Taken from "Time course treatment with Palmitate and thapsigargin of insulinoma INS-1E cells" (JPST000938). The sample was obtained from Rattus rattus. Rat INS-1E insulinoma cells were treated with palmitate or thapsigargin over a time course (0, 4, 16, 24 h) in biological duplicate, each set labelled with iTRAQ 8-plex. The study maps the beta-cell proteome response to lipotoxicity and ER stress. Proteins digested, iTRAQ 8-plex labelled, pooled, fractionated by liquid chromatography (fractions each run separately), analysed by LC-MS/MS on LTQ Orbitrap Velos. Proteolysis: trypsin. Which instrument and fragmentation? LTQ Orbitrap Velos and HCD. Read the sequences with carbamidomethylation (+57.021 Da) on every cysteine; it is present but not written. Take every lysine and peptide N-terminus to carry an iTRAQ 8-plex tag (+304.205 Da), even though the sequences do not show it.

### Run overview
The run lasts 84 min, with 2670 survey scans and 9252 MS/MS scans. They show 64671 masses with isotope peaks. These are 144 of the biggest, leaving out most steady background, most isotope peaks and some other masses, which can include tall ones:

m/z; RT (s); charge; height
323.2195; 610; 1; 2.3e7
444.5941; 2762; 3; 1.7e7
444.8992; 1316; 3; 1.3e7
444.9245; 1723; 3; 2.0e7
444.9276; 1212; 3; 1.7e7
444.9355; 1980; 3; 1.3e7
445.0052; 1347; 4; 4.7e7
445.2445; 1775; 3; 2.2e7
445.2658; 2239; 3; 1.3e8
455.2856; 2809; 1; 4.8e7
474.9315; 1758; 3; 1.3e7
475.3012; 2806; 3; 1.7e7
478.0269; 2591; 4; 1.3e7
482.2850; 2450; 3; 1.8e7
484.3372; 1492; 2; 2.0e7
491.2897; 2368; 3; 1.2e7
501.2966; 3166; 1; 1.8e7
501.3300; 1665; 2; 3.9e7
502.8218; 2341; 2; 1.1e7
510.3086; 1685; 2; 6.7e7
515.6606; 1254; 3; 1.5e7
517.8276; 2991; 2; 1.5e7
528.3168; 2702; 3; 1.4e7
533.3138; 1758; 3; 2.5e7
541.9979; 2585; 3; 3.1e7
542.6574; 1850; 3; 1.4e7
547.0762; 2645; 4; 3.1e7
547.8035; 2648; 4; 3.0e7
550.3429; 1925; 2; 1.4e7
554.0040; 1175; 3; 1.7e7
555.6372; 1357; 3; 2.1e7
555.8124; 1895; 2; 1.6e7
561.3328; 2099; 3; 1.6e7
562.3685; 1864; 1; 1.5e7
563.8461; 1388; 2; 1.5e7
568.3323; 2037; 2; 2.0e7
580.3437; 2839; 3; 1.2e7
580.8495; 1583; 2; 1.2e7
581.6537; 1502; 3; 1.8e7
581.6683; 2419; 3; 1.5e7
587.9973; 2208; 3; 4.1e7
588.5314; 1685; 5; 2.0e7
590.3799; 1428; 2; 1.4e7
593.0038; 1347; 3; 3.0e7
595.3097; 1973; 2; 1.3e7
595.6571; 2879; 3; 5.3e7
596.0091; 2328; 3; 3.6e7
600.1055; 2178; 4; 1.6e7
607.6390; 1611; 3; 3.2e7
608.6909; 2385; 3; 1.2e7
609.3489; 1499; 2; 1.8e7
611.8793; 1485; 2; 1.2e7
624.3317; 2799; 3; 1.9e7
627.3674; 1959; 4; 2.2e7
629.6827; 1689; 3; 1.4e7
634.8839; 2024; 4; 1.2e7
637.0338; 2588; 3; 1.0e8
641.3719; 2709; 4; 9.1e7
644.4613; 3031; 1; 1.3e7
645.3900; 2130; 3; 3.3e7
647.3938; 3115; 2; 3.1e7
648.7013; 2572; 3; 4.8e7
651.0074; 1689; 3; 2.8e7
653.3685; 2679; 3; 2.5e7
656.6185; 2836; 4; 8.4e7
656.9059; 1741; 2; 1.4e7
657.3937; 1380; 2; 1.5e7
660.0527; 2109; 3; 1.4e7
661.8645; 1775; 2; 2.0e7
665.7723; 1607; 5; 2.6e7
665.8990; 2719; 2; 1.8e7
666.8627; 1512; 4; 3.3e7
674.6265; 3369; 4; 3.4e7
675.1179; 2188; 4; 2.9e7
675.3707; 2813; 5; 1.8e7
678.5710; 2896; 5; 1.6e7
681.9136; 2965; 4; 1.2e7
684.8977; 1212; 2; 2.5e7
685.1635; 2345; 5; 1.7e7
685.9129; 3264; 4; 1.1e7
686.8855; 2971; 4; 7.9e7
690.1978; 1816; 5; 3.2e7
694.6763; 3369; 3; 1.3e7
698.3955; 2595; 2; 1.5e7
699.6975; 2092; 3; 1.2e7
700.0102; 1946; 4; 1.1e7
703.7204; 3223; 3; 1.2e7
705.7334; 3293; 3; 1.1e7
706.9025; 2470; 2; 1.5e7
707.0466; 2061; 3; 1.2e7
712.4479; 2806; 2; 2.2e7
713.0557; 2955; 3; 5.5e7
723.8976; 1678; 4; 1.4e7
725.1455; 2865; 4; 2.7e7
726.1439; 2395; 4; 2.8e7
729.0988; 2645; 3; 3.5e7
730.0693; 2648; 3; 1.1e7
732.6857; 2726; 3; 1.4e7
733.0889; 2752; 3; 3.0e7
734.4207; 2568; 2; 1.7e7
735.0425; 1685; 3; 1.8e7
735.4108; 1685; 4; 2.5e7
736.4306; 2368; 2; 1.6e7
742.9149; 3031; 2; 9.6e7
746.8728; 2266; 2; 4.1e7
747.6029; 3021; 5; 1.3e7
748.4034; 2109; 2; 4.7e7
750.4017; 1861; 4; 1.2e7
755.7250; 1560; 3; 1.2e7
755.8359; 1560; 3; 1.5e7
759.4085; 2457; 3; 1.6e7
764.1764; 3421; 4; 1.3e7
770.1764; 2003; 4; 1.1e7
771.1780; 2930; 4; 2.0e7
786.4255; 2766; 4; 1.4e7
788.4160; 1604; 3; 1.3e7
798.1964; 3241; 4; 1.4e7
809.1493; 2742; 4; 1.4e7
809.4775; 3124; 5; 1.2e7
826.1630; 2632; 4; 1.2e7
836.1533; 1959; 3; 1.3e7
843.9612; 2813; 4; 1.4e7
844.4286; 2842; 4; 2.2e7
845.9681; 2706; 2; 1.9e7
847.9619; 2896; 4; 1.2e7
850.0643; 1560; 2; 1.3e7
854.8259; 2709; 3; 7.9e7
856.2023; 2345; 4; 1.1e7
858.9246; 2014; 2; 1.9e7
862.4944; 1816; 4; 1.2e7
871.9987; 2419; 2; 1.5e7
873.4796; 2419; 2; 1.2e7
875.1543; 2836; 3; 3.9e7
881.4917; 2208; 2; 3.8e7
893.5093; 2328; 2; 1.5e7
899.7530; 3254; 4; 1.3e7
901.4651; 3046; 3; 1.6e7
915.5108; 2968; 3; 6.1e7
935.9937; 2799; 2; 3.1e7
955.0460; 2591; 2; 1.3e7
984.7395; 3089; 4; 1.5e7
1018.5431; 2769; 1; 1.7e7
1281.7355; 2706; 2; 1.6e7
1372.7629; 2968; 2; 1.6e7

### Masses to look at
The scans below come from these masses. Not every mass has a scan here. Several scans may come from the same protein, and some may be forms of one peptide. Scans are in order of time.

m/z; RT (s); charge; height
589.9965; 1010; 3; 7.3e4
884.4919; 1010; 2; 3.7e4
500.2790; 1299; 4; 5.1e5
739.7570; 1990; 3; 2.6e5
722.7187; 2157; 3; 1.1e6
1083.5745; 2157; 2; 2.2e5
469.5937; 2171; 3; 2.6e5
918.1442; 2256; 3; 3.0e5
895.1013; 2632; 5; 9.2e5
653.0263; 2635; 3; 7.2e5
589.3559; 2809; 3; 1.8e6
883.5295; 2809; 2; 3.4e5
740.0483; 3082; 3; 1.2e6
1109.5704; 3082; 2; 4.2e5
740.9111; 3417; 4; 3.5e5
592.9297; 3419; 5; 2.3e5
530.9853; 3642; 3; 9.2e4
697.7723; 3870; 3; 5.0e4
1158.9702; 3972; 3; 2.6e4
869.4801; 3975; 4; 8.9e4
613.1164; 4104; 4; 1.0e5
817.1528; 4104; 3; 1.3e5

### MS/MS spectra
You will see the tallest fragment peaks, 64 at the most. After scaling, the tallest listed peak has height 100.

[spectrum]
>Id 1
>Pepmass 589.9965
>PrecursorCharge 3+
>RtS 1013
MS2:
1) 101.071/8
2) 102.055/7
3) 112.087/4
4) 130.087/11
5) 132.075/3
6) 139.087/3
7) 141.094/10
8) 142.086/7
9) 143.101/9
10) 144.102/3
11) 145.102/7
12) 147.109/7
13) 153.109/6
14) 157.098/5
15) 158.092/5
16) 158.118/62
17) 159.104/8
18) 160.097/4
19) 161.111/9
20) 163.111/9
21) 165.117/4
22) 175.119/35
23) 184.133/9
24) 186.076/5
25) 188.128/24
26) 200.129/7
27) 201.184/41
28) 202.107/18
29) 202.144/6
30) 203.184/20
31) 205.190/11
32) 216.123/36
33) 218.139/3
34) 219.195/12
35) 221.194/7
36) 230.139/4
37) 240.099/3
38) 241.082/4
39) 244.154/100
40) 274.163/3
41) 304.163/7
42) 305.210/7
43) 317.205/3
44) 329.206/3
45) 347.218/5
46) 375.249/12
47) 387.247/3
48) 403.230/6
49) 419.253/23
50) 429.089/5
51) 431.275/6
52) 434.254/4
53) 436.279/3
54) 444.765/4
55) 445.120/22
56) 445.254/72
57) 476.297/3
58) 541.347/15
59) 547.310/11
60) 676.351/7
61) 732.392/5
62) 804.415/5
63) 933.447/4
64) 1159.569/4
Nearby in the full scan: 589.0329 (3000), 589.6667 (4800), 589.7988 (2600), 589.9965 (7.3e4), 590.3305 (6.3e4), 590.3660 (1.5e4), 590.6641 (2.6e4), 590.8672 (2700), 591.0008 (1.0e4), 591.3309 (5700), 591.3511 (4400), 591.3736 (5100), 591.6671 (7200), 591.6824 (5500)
Ion assignments: {"175.119": "y1 +R", "304.163": "y2 +E", "403.230": "y3 +V", "419.253": "b1 +N", "547.310": "b2 +Q", "676.351": "b3 +E", "804.415": "b4 +Q", "933.447": "b5 +E", "158.092": "y1-NH3", "101.071": "immonium Q", "102.055": "immonium E", "112.087": "immonium R-NH3", "305.210": "intact tag"}
Top hit: NQEQEKVER [highly likely]
From: Eukaryotic translation initiation factor 3 subunit C (Eif3c, B5DFC8, Rattus norvegicus)

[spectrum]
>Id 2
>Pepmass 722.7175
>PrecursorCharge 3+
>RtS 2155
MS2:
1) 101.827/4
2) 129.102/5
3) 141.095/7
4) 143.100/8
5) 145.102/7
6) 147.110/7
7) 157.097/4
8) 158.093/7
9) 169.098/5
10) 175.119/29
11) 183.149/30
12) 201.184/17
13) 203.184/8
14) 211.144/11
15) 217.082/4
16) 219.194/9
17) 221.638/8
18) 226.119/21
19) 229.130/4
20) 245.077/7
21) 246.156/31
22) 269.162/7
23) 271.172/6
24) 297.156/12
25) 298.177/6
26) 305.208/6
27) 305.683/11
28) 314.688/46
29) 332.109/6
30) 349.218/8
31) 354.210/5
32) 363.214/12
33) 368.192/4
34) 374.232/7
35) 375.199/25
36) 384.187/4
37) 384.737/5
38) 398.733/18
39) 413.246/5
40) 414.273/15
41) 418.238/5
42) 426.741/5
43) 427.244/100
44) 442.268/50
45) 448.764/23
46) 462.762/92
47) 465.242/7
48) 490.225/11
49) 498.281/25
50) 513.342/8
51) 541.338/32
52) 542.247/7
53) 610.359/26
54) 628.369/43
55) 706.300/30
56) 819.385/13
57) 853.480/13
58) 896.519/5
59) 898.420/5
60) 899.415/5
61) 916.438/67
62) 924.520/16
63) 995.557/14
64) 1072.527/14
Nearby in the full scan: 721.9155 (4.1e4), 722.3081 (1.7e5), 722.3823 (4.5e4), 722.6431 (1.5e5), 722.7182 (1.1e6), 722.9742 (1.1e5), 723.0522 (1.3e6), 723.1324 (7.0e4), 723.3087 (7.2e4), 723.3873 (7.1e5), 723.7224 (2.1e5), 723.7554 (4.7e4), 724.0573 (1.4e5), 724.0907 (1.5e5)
Ion assignments: {"175.119": "y1 +R", "246.156": "y2 +A", "375.199": "y3 +E", "490.225": "y4 +D", "706.300": "y6 +SE", "819.385": "y7 +L", "916.438": "y8 +P", "1072.527": "y10 +GV", "442.268": "b1 +H", "221.638": "b1²⁺", "541.338": "b2 +V", "271.172": "b2²⁺", "628.369": "b3 +S", "314.688": "b3²⁺", "363.214": "b4²⁺ +P", "398.733": "b5²⁺ +A", "853.480": "b6 +G", "427.244": "b6²⁺", "924.520": "b7 +A", "462.762": "b7²⁺", "995.557": "b8 +A", "498.281": "b8²⁺", "158.093": "y1-NH3", "229.130": "y2-NH3", "898.420": "y8-H2O", "899.415": "y8-NH3", "610.359": "b3-H2O", "305.683": "b3-H2O²⁺", "354.210": "b4-H2O²⁺", "418.238": "b6-H2O²⁺", "414.273": "a1", "513.342": "a2", "896.519": "a7", "129.102": "VG-CO internal", "157.097": "VG internal", "169.098": "PA internal", "183.149": "PL-CO internal", "211.144": "PL internal", "217.082": "SE internal", "226.119": "PAG internal", "245.077": "ED internal", "297.156": "PAGA internal", "298.177": "PLS internal", "332.109": "SED internal", "368.192": "PAGAA internal", "542.247": "PLSED internal", "305.208": "intact tag"}
Top hit: HVSPAGAAVGVPLSEDEAR [almost certain]
From: Bifunctional purine biosynthesis protein ATIC (Atic, O35567, Rattus norvegicus)

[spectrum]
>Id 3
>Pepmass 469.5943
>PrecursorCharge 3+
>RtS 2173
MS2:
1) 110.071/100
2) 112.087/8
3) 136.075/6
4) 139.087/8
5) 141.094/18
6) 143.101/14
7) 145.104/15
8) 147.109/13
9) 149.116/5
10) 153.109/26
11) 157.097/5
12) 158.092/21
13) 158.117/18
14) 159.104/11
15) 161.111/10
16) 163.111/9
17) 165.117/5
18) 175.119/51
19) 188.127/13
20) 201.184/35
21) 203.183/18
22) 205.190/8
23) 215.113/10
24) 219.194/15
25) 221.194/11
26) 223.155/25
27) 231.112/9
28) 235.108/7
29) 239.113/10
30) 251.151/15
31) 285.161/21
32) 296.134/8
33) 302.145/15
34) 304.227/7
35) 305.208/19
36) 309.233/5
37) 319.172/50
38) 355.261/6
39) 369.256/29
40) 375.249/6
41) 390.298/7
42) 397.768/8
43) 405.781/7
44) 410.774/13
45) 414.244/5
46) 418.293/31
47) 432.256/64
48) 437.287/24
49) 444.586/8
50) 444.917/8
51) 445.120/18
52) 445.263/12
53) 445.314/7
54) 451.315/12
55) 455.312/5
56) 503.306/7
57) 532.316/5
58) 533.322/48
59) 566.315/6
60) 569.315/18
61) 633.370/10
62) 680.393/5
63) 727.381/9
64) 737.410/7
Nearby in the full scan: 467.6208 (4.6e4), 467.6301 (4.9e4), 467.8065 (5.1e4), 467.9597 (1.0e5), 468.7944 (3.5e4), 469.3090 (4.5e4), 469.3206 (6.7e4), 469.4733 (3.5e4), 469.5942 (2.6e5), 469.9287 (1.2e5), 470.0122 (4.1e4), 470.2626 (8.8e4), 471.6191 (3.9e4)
Ion assignments: {"175.119": "y1 +R", "319.172": "y3 +SG", "432.256": "y4 +I", "569.315": "y5 +H", "285.161": "y5²⁺", "727.381": "y7 +GT", "418.293": "b1 +I", "533.322": "b2 +D", "680.393": "b3 +F", "737.410": "b4 +G", "158.092": "y1-NH3", "215.113": "y2-NH3", "302.145": "y3-NH3", "414.244": "y4-H2O", "390.298": "a1", "223.155": "HI-CO internal", "239.113": "TH internal", "251.151": "HI internal", "296.134": "GTH internal", "110.071": "immonium H", "112.087": "immonium R-NH3", "305.208": "intact tag"}
Top hit: IDFGTHISGR [almost certain]
From: Methionine aminopeptidase 2 (Metap2, P38062, Rattus norvegicus)

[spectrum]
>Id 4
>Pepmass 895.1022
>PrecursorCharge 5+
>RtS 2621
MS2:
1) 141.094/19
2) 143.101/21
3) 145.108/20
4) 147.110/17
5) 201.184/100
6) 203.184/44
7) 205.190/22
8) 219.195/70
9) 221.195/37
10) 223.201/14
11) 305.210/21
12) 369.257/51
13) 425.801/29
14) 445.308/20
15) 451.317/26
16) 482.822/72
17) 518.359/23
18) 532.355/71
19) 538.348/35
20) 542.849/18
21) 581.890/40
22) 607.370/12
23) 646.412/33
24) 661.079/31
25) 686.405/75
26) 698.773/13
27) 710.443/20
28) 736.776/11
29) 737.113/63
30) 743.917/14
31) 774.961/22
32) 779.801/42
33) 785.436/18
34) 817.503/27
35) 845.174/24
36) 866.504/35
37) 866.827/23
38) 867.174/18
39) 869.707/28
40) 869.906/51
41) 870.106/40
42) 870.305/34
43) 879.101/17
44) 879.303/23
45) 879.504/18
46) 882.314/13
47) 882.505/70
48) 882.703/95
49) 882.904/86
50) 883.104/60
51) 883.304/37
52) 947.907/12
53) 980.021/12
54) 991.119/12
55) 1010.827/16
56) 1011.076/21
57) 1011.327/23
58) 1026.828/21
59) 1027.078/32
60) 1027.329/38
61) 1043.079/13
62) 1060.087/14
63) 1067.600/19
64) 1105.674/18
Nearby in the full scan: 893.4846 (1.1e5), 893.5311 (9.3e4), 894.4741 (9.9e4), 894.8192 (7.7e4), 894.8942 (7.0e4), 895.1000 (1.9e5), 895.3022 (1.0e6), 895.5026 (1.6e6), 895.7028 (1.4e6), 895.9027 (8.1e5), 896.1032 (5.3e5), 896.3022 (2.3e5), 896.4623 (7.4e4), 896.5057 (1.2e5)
Ion assignments: nothing assigned
Top hit: unidentified

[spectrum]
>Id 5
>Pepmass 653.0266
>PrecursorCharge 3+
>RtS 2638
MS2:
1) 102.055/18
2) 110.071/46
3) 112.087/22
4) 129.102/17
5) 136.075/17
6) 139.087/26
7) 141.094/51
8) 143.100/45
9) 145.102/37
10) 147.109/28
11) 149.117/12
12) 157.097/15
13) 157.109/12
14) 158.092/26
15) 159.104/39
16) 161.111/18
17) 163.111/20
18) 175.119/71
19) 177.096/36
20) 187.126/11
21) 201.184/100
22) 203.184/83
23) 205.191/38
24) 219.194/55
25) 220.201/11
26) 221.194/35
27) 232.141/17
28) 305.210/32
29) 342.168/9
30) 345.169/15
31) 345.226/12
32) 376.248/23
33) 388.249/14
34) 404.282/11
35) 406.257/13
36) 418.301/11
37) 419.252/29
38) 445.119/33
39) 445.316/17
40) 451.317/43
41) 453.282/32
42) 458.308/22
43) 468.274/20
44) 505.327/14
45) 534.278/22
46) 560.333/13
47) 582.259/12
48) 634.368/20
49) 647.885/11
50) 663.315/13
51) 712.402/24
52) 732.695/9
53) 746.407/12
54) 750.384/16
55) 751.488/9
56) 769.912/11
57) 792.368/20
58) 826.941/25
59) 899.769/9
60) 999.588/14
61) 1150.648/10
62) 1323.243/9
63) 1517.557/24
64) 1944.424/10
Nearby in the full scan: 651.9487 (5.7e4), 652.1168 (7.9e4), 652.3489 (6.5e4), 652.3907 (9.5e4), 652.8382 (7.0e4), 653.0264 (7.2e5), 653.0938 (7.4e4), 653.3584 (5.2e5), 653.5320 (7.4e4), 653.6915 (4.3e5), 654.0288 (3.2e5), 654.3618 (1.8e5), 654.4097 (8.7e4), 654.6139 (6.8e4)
Ion assignments: {"175.119": "y1 +R", "232.141": "y2 +G", "792.368": "y8", "406.257": "b1 +T", "647.885": "b6²⁺", "157.109": "y1-H2O", "158.092": "y1-NH3", "102.055": "immonium E", "112.087": "immonium R-NH3", "305.210": "intact tag"}
Top hit: TKETPEGTVSSGR [highly likely]
From: Unconventional myosin-IXa (Myo9a, Q9Z1N3, Rattus norvegicus)

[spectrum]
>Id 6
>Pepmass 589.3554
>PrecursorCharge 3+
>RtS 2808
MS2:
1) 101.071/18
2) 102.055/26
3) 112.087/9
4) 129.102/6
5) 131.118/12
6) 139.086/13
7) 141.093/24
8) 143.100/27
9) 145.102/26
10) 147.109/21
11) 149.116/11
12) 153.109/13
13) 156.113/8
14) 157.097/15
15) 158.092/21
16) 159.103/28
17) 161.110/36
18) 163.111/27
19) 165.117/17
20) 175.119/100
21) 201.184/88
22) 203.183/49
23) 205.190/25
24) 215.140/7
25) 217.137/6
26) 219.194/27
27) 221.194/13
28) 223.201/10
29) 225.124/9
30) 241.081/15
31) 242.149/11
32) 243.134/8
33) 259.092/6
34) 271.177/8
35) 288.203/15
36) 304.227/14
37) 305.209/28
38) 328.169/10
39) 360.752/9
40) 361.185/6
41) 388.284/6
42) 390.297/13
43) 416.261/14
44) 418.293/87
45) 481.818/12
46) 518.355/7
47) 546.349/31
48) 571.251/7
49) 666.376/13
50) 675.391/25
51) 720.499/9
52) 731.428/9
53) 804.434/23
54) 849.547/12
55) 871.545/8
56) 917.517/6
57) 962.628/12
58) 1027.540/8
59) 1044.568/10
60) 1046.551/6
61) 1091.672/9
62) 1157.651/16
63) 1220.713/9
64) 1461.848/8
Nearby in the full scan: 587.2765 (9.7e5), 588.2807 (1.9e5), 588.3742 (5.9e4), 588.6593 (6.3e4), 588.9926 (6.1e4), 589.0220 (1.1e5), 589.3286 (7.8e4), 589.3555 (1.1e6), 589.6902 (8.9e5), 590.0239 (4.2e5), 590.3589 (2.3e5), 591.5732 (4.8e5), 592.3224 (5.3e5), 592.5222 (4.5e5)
Ion assignments: {"175.119": "y1 +R", "288.203": "y2 +L", "720.499": "y3 +K", "360.752": "y3²⁺", "849.547": "y4 +E", "962.628": "y5 +L", "481.818": "y5²⁺", "1091.672": "y6 +E", "1220.713": "y7 +E", "418.293": "b1 +L", "546.349": "b2 +Q", "675.391": "b3 +E", "804.434": "b4 +E", "917.517": "b5 +L", "1046.551": "b6 +E", "158.092": "y1-NH3", "271.177": "y2-NH3", "416.261": "y4-H2O²⁺", "666.376": "y8-NH3²⁺", "1461.848": "b7-NH3", "731.428": "b7-NH3²⁺", "390.297": "a1", "518.355": "a2", "101.071": "immonium Q", "102.055": "immonium E", "112.087": "immonium R-NH3", "305.209": "intact tag"}
Top hit: LQEELEKLR [almost certain]
From: Ribosome-binding protein 1 (Rrbp1, F1M853, Rattus norvegicus)

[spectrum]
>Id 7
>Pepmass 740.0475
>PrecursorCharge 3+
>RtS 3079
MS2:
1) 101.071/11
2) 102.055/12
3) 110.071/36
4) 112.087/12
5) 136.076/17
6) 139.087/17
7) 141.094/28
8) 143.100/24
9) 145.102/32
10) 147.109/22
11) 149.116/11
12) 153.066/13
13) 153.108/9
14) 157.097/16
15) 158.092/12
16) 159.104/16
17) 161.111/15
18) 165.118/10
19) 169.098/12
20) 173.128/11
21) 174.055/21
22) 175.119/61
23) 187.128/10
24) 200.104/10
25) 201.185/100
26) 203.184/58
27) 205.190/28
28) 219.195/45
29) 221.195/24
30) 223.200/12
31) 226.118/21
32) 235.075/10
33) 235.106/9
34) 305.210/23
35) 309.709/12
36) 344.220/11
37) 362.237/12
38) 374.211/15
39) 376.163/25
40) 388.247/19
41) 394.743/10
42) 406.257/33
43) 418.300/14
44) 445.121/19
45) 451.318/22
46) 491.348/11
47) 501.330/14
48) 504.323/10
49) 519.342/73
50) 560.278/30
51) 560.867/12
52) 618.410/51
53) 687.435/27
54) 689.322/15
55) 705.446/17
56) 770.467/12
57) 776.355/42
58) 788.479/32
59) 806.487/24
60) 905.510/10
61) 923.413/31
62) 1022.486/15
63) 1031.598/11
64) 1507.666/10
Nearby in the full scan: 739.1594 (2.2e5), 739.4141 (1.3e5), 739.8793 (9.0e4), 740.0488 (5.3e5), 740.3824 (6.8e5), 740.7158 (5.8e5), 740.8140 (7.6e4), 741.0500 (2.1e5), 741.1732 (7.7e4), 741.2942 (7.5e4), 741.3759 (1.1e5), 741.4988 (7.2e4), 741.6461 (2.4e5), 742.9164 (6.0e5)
Ion assignments: {"175.119": "y1 +R", "374.211": "y3 +AQ", "560.278": "y5 +GE", "689.322": "y6 +E", "776.355": "y7 +S", "923.413": "y8 +F", "1022.486": "y9 +V", "406.257": "b1 +T", "519.342": "b2 +L", "618.410": "b3 +V", "705.446": "b4 +S", "806.487": "b5 +T", "158.092": "y1-NH3", "501.330": "b2-H2O", "687.435": "b4-H2O", "788.479": "b5-H2O", "1031.598": "b8-H2O", "491.348": "a2", "101.071": "immonium Q", "102.055": "immonium E", "112.087": "immonium R-NH3", "305.210": "intact tag"}
Top hit: TLVSTVGSM(+15.99)VFSEGEAQR [almost certain]
From: Ribosome-binding protein 1 (Rrbp1, F1M853, Rattus norvegicus)

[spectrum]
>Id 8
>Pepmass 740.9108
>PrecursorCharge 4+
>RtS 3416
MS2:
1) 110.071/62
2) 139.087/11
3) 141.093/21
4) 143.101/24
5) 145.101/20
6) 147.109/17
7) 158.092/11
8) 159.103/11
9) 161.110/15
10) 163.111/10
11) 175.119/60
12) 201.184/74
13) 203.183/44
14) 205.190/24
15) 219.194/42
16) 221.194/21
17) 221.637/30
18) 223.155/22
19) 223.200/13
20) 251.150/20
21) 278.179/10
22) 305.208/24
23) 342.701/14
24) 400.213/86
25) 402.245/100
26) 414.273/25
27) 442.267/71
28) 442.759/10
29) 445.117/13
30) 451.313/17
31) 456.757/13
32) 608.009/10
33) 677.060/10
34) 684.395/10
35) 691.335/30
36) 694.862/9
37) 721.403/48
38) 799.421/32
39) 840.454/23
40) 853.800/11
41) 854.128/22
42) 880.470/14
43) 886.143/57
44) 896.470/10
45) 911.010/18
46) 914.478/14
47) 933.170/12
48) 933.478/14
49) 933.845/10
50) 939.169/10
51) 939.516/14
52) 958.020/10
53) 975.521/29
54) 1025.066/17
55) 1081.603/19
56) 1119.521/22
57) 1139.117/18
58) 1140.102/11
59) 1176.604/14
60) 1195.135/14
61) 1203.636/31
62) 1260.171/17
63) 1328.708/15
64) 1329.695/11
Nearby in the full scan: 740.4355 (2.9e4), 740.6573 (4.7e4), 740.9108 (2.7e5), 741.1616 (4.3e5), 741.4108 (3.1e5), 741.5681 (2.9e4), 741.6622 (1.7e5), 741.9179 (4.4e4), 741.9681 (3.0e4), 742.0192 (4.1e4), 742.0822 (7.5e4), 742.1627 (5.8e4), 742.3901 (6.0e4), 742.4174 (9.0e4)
Ion assignments: {"175.119": "y1 +R", "402.245": "y3 +QV", "691.335": "y6 +SSD", "1119.521": "y10", "694.862": "y12²⁺ +LR", "911.010": "y13²⁺ +K", "975.521": "y14²⁺ +E", "1025.066": "y15²⁺ +V", "1081.603": "y16²⁺ +L", "721.403": "y16³⁺", "1139.117": "y17²⁺ +D", "1203.636": "y18²⁺ +E", "1260.171": "y19²⁺ +L", "840.454": "y19³⁺", "442.267": "b1 +H", "221.637": "b1²⁺", "278.179": "b2²⁺ +L", "684.395": "b3 +E", "342.701": "b3²⁺", "799.421": "b4 +D", "400.213": "b4²⁺", "456.757": "b5²⁺ +L", "853.800": "b17³⁺", "896.470": "b18³⁺ +Q", "158.092": "y1-NH3", "1195.135": "y18-NH3²⁺", "414.273": "a1", "110.071": "immonium H", "305.208": "intact tag", "854.128": "b17³⁺ 13C"}
Top hit: HLEDLVEKLRGELESSDQVR [almost certain]
From: Ribosome-binding protein 1 (Rrbp1, F1M853, Rattus norvegicus)

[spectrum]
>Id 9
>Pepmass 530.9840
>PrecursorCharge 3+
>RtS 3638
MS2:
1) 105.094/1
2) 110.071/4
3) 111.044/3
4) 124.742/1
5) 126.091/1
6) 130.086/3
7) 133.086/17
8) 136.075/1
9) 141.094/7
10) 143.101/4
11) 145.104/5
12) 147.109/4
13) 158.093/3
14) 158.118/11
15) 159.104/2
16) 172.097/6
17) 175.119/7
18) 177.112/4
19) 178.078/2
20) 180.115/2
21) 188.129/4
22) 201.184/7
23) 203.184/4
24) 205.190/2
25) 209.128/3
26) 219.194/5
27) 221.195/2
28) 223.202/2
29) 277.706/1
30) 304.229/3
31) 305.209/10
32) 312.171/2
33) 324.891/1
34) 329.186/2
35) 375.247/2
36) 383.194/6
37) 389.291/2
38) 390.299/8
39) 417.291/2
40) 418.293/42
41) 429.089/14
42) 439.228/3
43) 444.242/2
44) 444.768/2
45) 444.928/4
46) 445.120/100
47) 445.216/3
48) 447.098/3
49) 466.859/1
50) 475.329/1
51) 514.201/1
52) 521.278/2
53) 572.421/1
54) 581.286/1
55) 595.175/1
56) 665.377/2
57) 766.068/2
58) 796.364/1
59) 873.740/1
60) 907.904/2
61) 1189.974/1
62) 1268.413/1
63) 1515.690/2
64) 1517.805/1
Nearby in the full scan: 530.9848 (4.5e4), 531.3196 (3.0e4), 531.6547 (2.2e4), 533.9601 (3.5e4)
Ion assignments: nothing assigned
Top hit: unassigned

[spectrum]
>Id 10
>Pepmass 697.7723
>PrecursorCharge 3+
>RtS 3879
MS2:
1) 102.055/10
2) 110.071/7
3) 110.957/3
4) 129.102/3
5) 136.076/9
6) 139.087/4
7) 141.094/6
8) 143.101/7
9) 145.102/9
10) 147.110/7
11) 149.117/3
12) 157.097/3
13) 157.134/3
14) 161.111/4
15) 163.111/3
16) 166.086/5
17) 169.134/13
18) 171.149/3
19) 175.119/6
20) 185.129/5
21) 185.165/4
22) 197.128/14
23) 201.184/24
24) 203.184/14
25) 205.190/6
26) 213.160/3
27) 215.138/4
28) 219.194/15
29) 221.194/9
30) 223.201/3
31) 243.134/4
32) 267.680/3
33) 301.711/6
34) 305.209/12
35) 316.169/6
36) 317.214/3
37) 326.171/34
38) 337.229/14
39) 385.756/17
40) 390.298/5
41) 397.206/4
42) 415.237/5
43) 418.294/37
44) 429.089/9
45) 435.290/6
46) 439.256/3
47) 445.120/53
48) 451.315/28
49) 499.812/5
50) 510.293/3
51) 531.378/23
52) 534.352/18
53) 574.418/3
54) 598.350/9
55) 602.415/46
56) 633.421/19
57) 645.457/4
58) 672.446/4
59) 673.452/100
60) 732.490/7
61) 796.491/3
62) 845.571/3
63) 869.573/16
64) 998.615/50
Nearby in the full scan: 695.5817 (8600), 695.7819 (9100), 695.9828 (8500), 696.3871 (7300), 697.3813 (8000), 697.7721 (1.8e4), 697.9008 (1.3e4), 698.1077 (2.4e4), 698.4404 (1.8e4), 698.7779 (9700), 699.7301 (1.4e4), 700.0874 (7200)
Ion assignments: {"451.315": "y1 +K", "598.350": "y2 +M(+15.99)", "796.491": "y4 +VV", "418.294": "b1 +I", "531.378": "b2 +L", "602.415": "b3 +A", "673.452": "b4 +A", "869.573": "b6 +PV", "998.615": "b7 +E", "534.352": "y2-CH4SO", "633.421": "y3-CH4SO", "732.490": "y4-CH4SO", "845.571": "y5-CH4SO", "390.298": "a1", "574.418": "a3", "645.457": "a4", "157.134": "LA-CO internal", "169.134": "PV-CO internal", "185.129": "LA internal", "185.165": "LV-CO internal", "197.128": "PV internal", "213.160": "LV internal", "215.138": "EL-CO internal", "243.134": "EL internal", "326.171": "PVE internal", "397.206": "APVE internal", "439.256": "PVEL internal", "510.293": "PVELA internal", "102.055": "immonium E", "305.209": "intact tag"}
Top hit: ILAAPVELALVVM(+15.99)K [almost certain]
From: UDP-glucose:glycoprotein glucosyltransferase 1 (Uggt1, Q9JLA3, Rattus norvegicus)

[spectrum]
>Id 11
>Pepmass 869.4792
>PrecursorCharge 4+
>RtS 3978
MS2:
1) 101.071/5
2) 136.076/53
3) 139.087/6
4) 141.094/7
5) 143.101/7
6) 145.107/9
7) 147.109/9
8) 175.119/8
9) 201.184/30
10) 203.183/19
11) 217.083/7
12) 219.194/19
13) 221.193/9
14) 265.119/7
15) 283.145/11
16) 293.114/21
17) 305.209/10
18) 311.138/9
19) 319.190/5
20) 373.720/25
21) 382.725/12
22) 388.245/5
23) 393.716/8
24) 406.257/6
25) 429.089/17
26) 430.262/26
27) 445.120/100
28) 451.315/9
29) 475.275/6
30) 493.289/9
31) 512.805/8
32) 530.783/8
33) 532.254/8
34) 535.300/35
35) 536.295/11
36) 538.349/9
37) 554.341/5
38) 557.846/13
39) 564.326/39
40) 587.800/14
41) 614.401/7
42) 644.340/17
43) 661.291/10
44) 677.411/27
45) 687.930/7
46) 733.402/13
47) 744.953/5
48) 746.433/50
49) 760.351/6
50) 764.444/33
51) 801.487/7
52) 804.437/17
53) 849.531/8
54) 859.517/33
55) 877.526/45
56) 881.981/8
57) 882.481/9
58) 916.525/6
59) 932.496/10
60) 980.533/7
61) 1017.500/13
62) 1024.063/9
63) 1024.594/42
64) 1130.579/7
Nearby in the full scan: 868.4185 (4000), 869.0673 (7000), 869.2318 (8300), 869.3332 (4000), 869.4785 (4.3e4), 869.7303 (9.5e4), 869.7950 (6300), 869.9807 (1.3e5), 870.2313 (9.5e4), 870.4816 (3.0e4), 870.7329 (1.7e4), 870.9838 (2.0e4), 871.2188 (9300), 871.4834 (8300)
Ion assignments: {"175.119": "y1 +R", "532.254": "y4 +NNE", "661.291": "y5 +E", "760.351": "y6 +V", "1017.500": "y9 +GSL", "1130.579": "y10 +L", "881.981": "y13²⁺ +AEK", "406.257": "b1 +T", "535.300": "b2 +E", "733.402": "b4 +PT", "804.437": "b5 +A", "932.496": "b6 +Q", "101.071": "immonium Q", "305.209": "intact tag", "536.295": "b2 13C", "882.481": "y13²⁺ 13C"}
Top hit: TEPTAQQNLALQLAEKLGSLVENNER [highly likely]
From: Eukaryotic translation initiation factor 3 subunit C (Eif3c, B5DFC8, Rattus norvegicus)

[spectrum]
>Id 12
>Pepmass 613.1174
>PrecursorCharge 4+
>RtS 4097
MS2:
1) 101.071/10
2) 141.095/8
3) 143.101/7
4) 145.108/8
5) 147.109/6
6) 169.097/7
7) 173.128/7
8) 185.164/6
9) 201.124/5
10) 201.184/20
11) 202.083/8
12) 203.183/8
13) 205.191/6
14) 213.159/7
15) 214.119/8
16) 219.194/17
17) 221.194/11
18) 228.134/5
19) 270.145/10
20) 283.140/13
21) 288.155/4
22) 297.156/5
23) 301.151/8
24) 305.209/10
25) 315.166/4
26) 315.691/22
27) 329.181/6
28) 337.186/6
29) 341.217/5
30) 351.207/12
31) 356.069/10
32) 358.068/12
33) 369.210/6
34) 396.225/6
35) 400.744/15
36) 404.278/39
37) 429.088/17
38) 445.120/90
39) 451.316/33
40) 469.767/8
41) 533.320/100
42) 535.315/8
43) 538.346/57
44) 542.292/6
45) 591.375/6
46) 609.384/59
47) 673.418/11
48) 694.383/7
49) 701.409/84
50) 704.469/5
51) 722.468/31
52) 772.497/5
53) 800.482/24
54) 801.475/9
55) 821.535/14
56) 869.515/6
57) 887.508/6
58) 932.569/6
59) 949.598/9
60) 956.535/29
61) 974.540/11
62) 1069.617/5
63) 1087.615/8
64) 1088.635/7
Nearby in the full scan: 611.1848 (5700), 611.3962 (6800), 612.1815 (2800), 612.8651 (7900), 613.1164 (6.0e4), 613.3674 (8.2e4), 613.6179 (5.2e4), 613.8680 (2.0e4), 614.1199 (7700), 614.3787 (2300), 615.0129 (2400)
Ion assignments: {"451.316": "y1 +K", "538.346": "y2 +S", "609.384": "y3 +A", "722.468": "y4 +L", "821.535": "y5 +V", "949.598": "y6 +Q", "404.278": "b1 +V", "533.320": "b2 +E", "701.409": "b4 +PA", "800.482": "b5 +V", "887.508": "b6 +S", "974.540": "b7 +S", "1087.615": "b8 +I", "591.375": "y3-H2O", "932.569": "y6-NH3", "956.535": "b7-H2O", "1069.617": "b8-H2O", "673.418": "a4", "169.097": "PA internal", "173.128": "SI-CO internal", "185.164": "IV-CO internal", "201.124": "SI internal", "202.083": "NS internal", "213.159": "IV internal", "214.119": "VN internal", "228.134": "QV internal", "270.145": "SSI-H2O internal", "283.140": "VNS-H2O internal", "288.155": "SSI internal", "297.156": "NSI-H2O internal", "301.151": "VNS internal", "315.166": "NSI internal", "329.181": "SIQ internal", "341.217": "IQV internal", "101.071": "immonium Q", "305.209": "intact tag", "801.475": "b5 13C", "1088.635": "b8 13C"}
Top hit: VEPAVSSIVNSIQVLASK [almost certain]
From: Ribosome-binding protein 1 (Rrbp1, F1M853, Rattus norvegicus)

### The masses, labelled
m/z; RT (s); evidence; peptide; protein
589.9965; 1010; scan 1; NQEQEKVER; Eif3c
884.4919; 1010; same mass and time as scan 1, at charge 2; NQEQEKVER; Eif3c
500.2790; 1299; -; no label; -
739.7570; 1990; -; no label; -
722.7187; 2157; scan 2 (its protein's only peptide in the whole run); HVSPAGAAVGVPLSEDEAR; Atic (rests on one peptide)
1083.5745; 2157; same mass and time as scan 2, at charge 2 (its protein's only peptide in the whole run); HVSPAGAAVGVPLSEDEAR; Atic (rests on one peptide)
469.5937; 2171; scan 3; IDFGTHISGR; Metap2
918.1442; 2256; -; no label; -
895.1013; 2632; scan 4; no label; -
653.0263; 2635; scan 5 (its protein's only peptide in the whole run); TKETPEGTVSSGR; Myo9a (rests on one peptide)
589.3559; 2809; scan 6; LQEELEKLR; Rrbp1
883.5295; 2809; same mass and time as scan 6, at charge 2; LQEELEKLR; Rrbp1
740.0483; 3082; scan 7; TLVSTVGSM(+15.99)VFSEGEAQR; Rrbp1
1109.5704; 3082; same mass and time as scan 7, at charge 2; TLVSTVGSM(+15.99)VFSEGEAQR; Rrbp1
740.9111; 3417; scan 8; HLEDLVEKLRGELESSDQVR; Rrbp1
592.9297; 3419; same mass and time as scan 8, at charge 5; HLEDLVEKLRGELESSDQVR; Rrbp1
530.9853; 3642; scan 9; no label; -
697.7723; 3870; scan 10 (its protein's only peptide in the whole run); ILAAPVELALVVM(+15.99)K; Uggt1 (rests on one peptide)
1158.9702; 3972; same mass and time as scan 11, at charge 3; TEPTAQQNLALQLAEKLGSLVENNER; Eif3c
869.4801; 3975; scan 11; TEPTAQQNLALQLAEKLGSLVENNER; Eif3c
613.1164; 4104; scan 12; VEPAVSSIVNSIQVLASK; Rrbp1
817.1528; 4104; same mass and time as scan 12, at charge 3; VEPAVSSIVNSIQVLASK; Rrbp1

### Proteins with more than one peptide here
- Scans 1 and 11: 2 peptides of Eukaryotic translation initiation factor 3 subunit C (Eif3c, B5DFC8, Rattus norvegicus). These scans cover residues 657-665 and 845-870 of its 911 residues.
- Scans 6, 7, 8 and 12: 4 peptides of Ribosome-binding protein 1 (Rrbp1, F1M853, Rattus norvegicus). These scans cover residues 149-166, 702-719, 1223-1242 and 1368-1376 of its 1453 residues.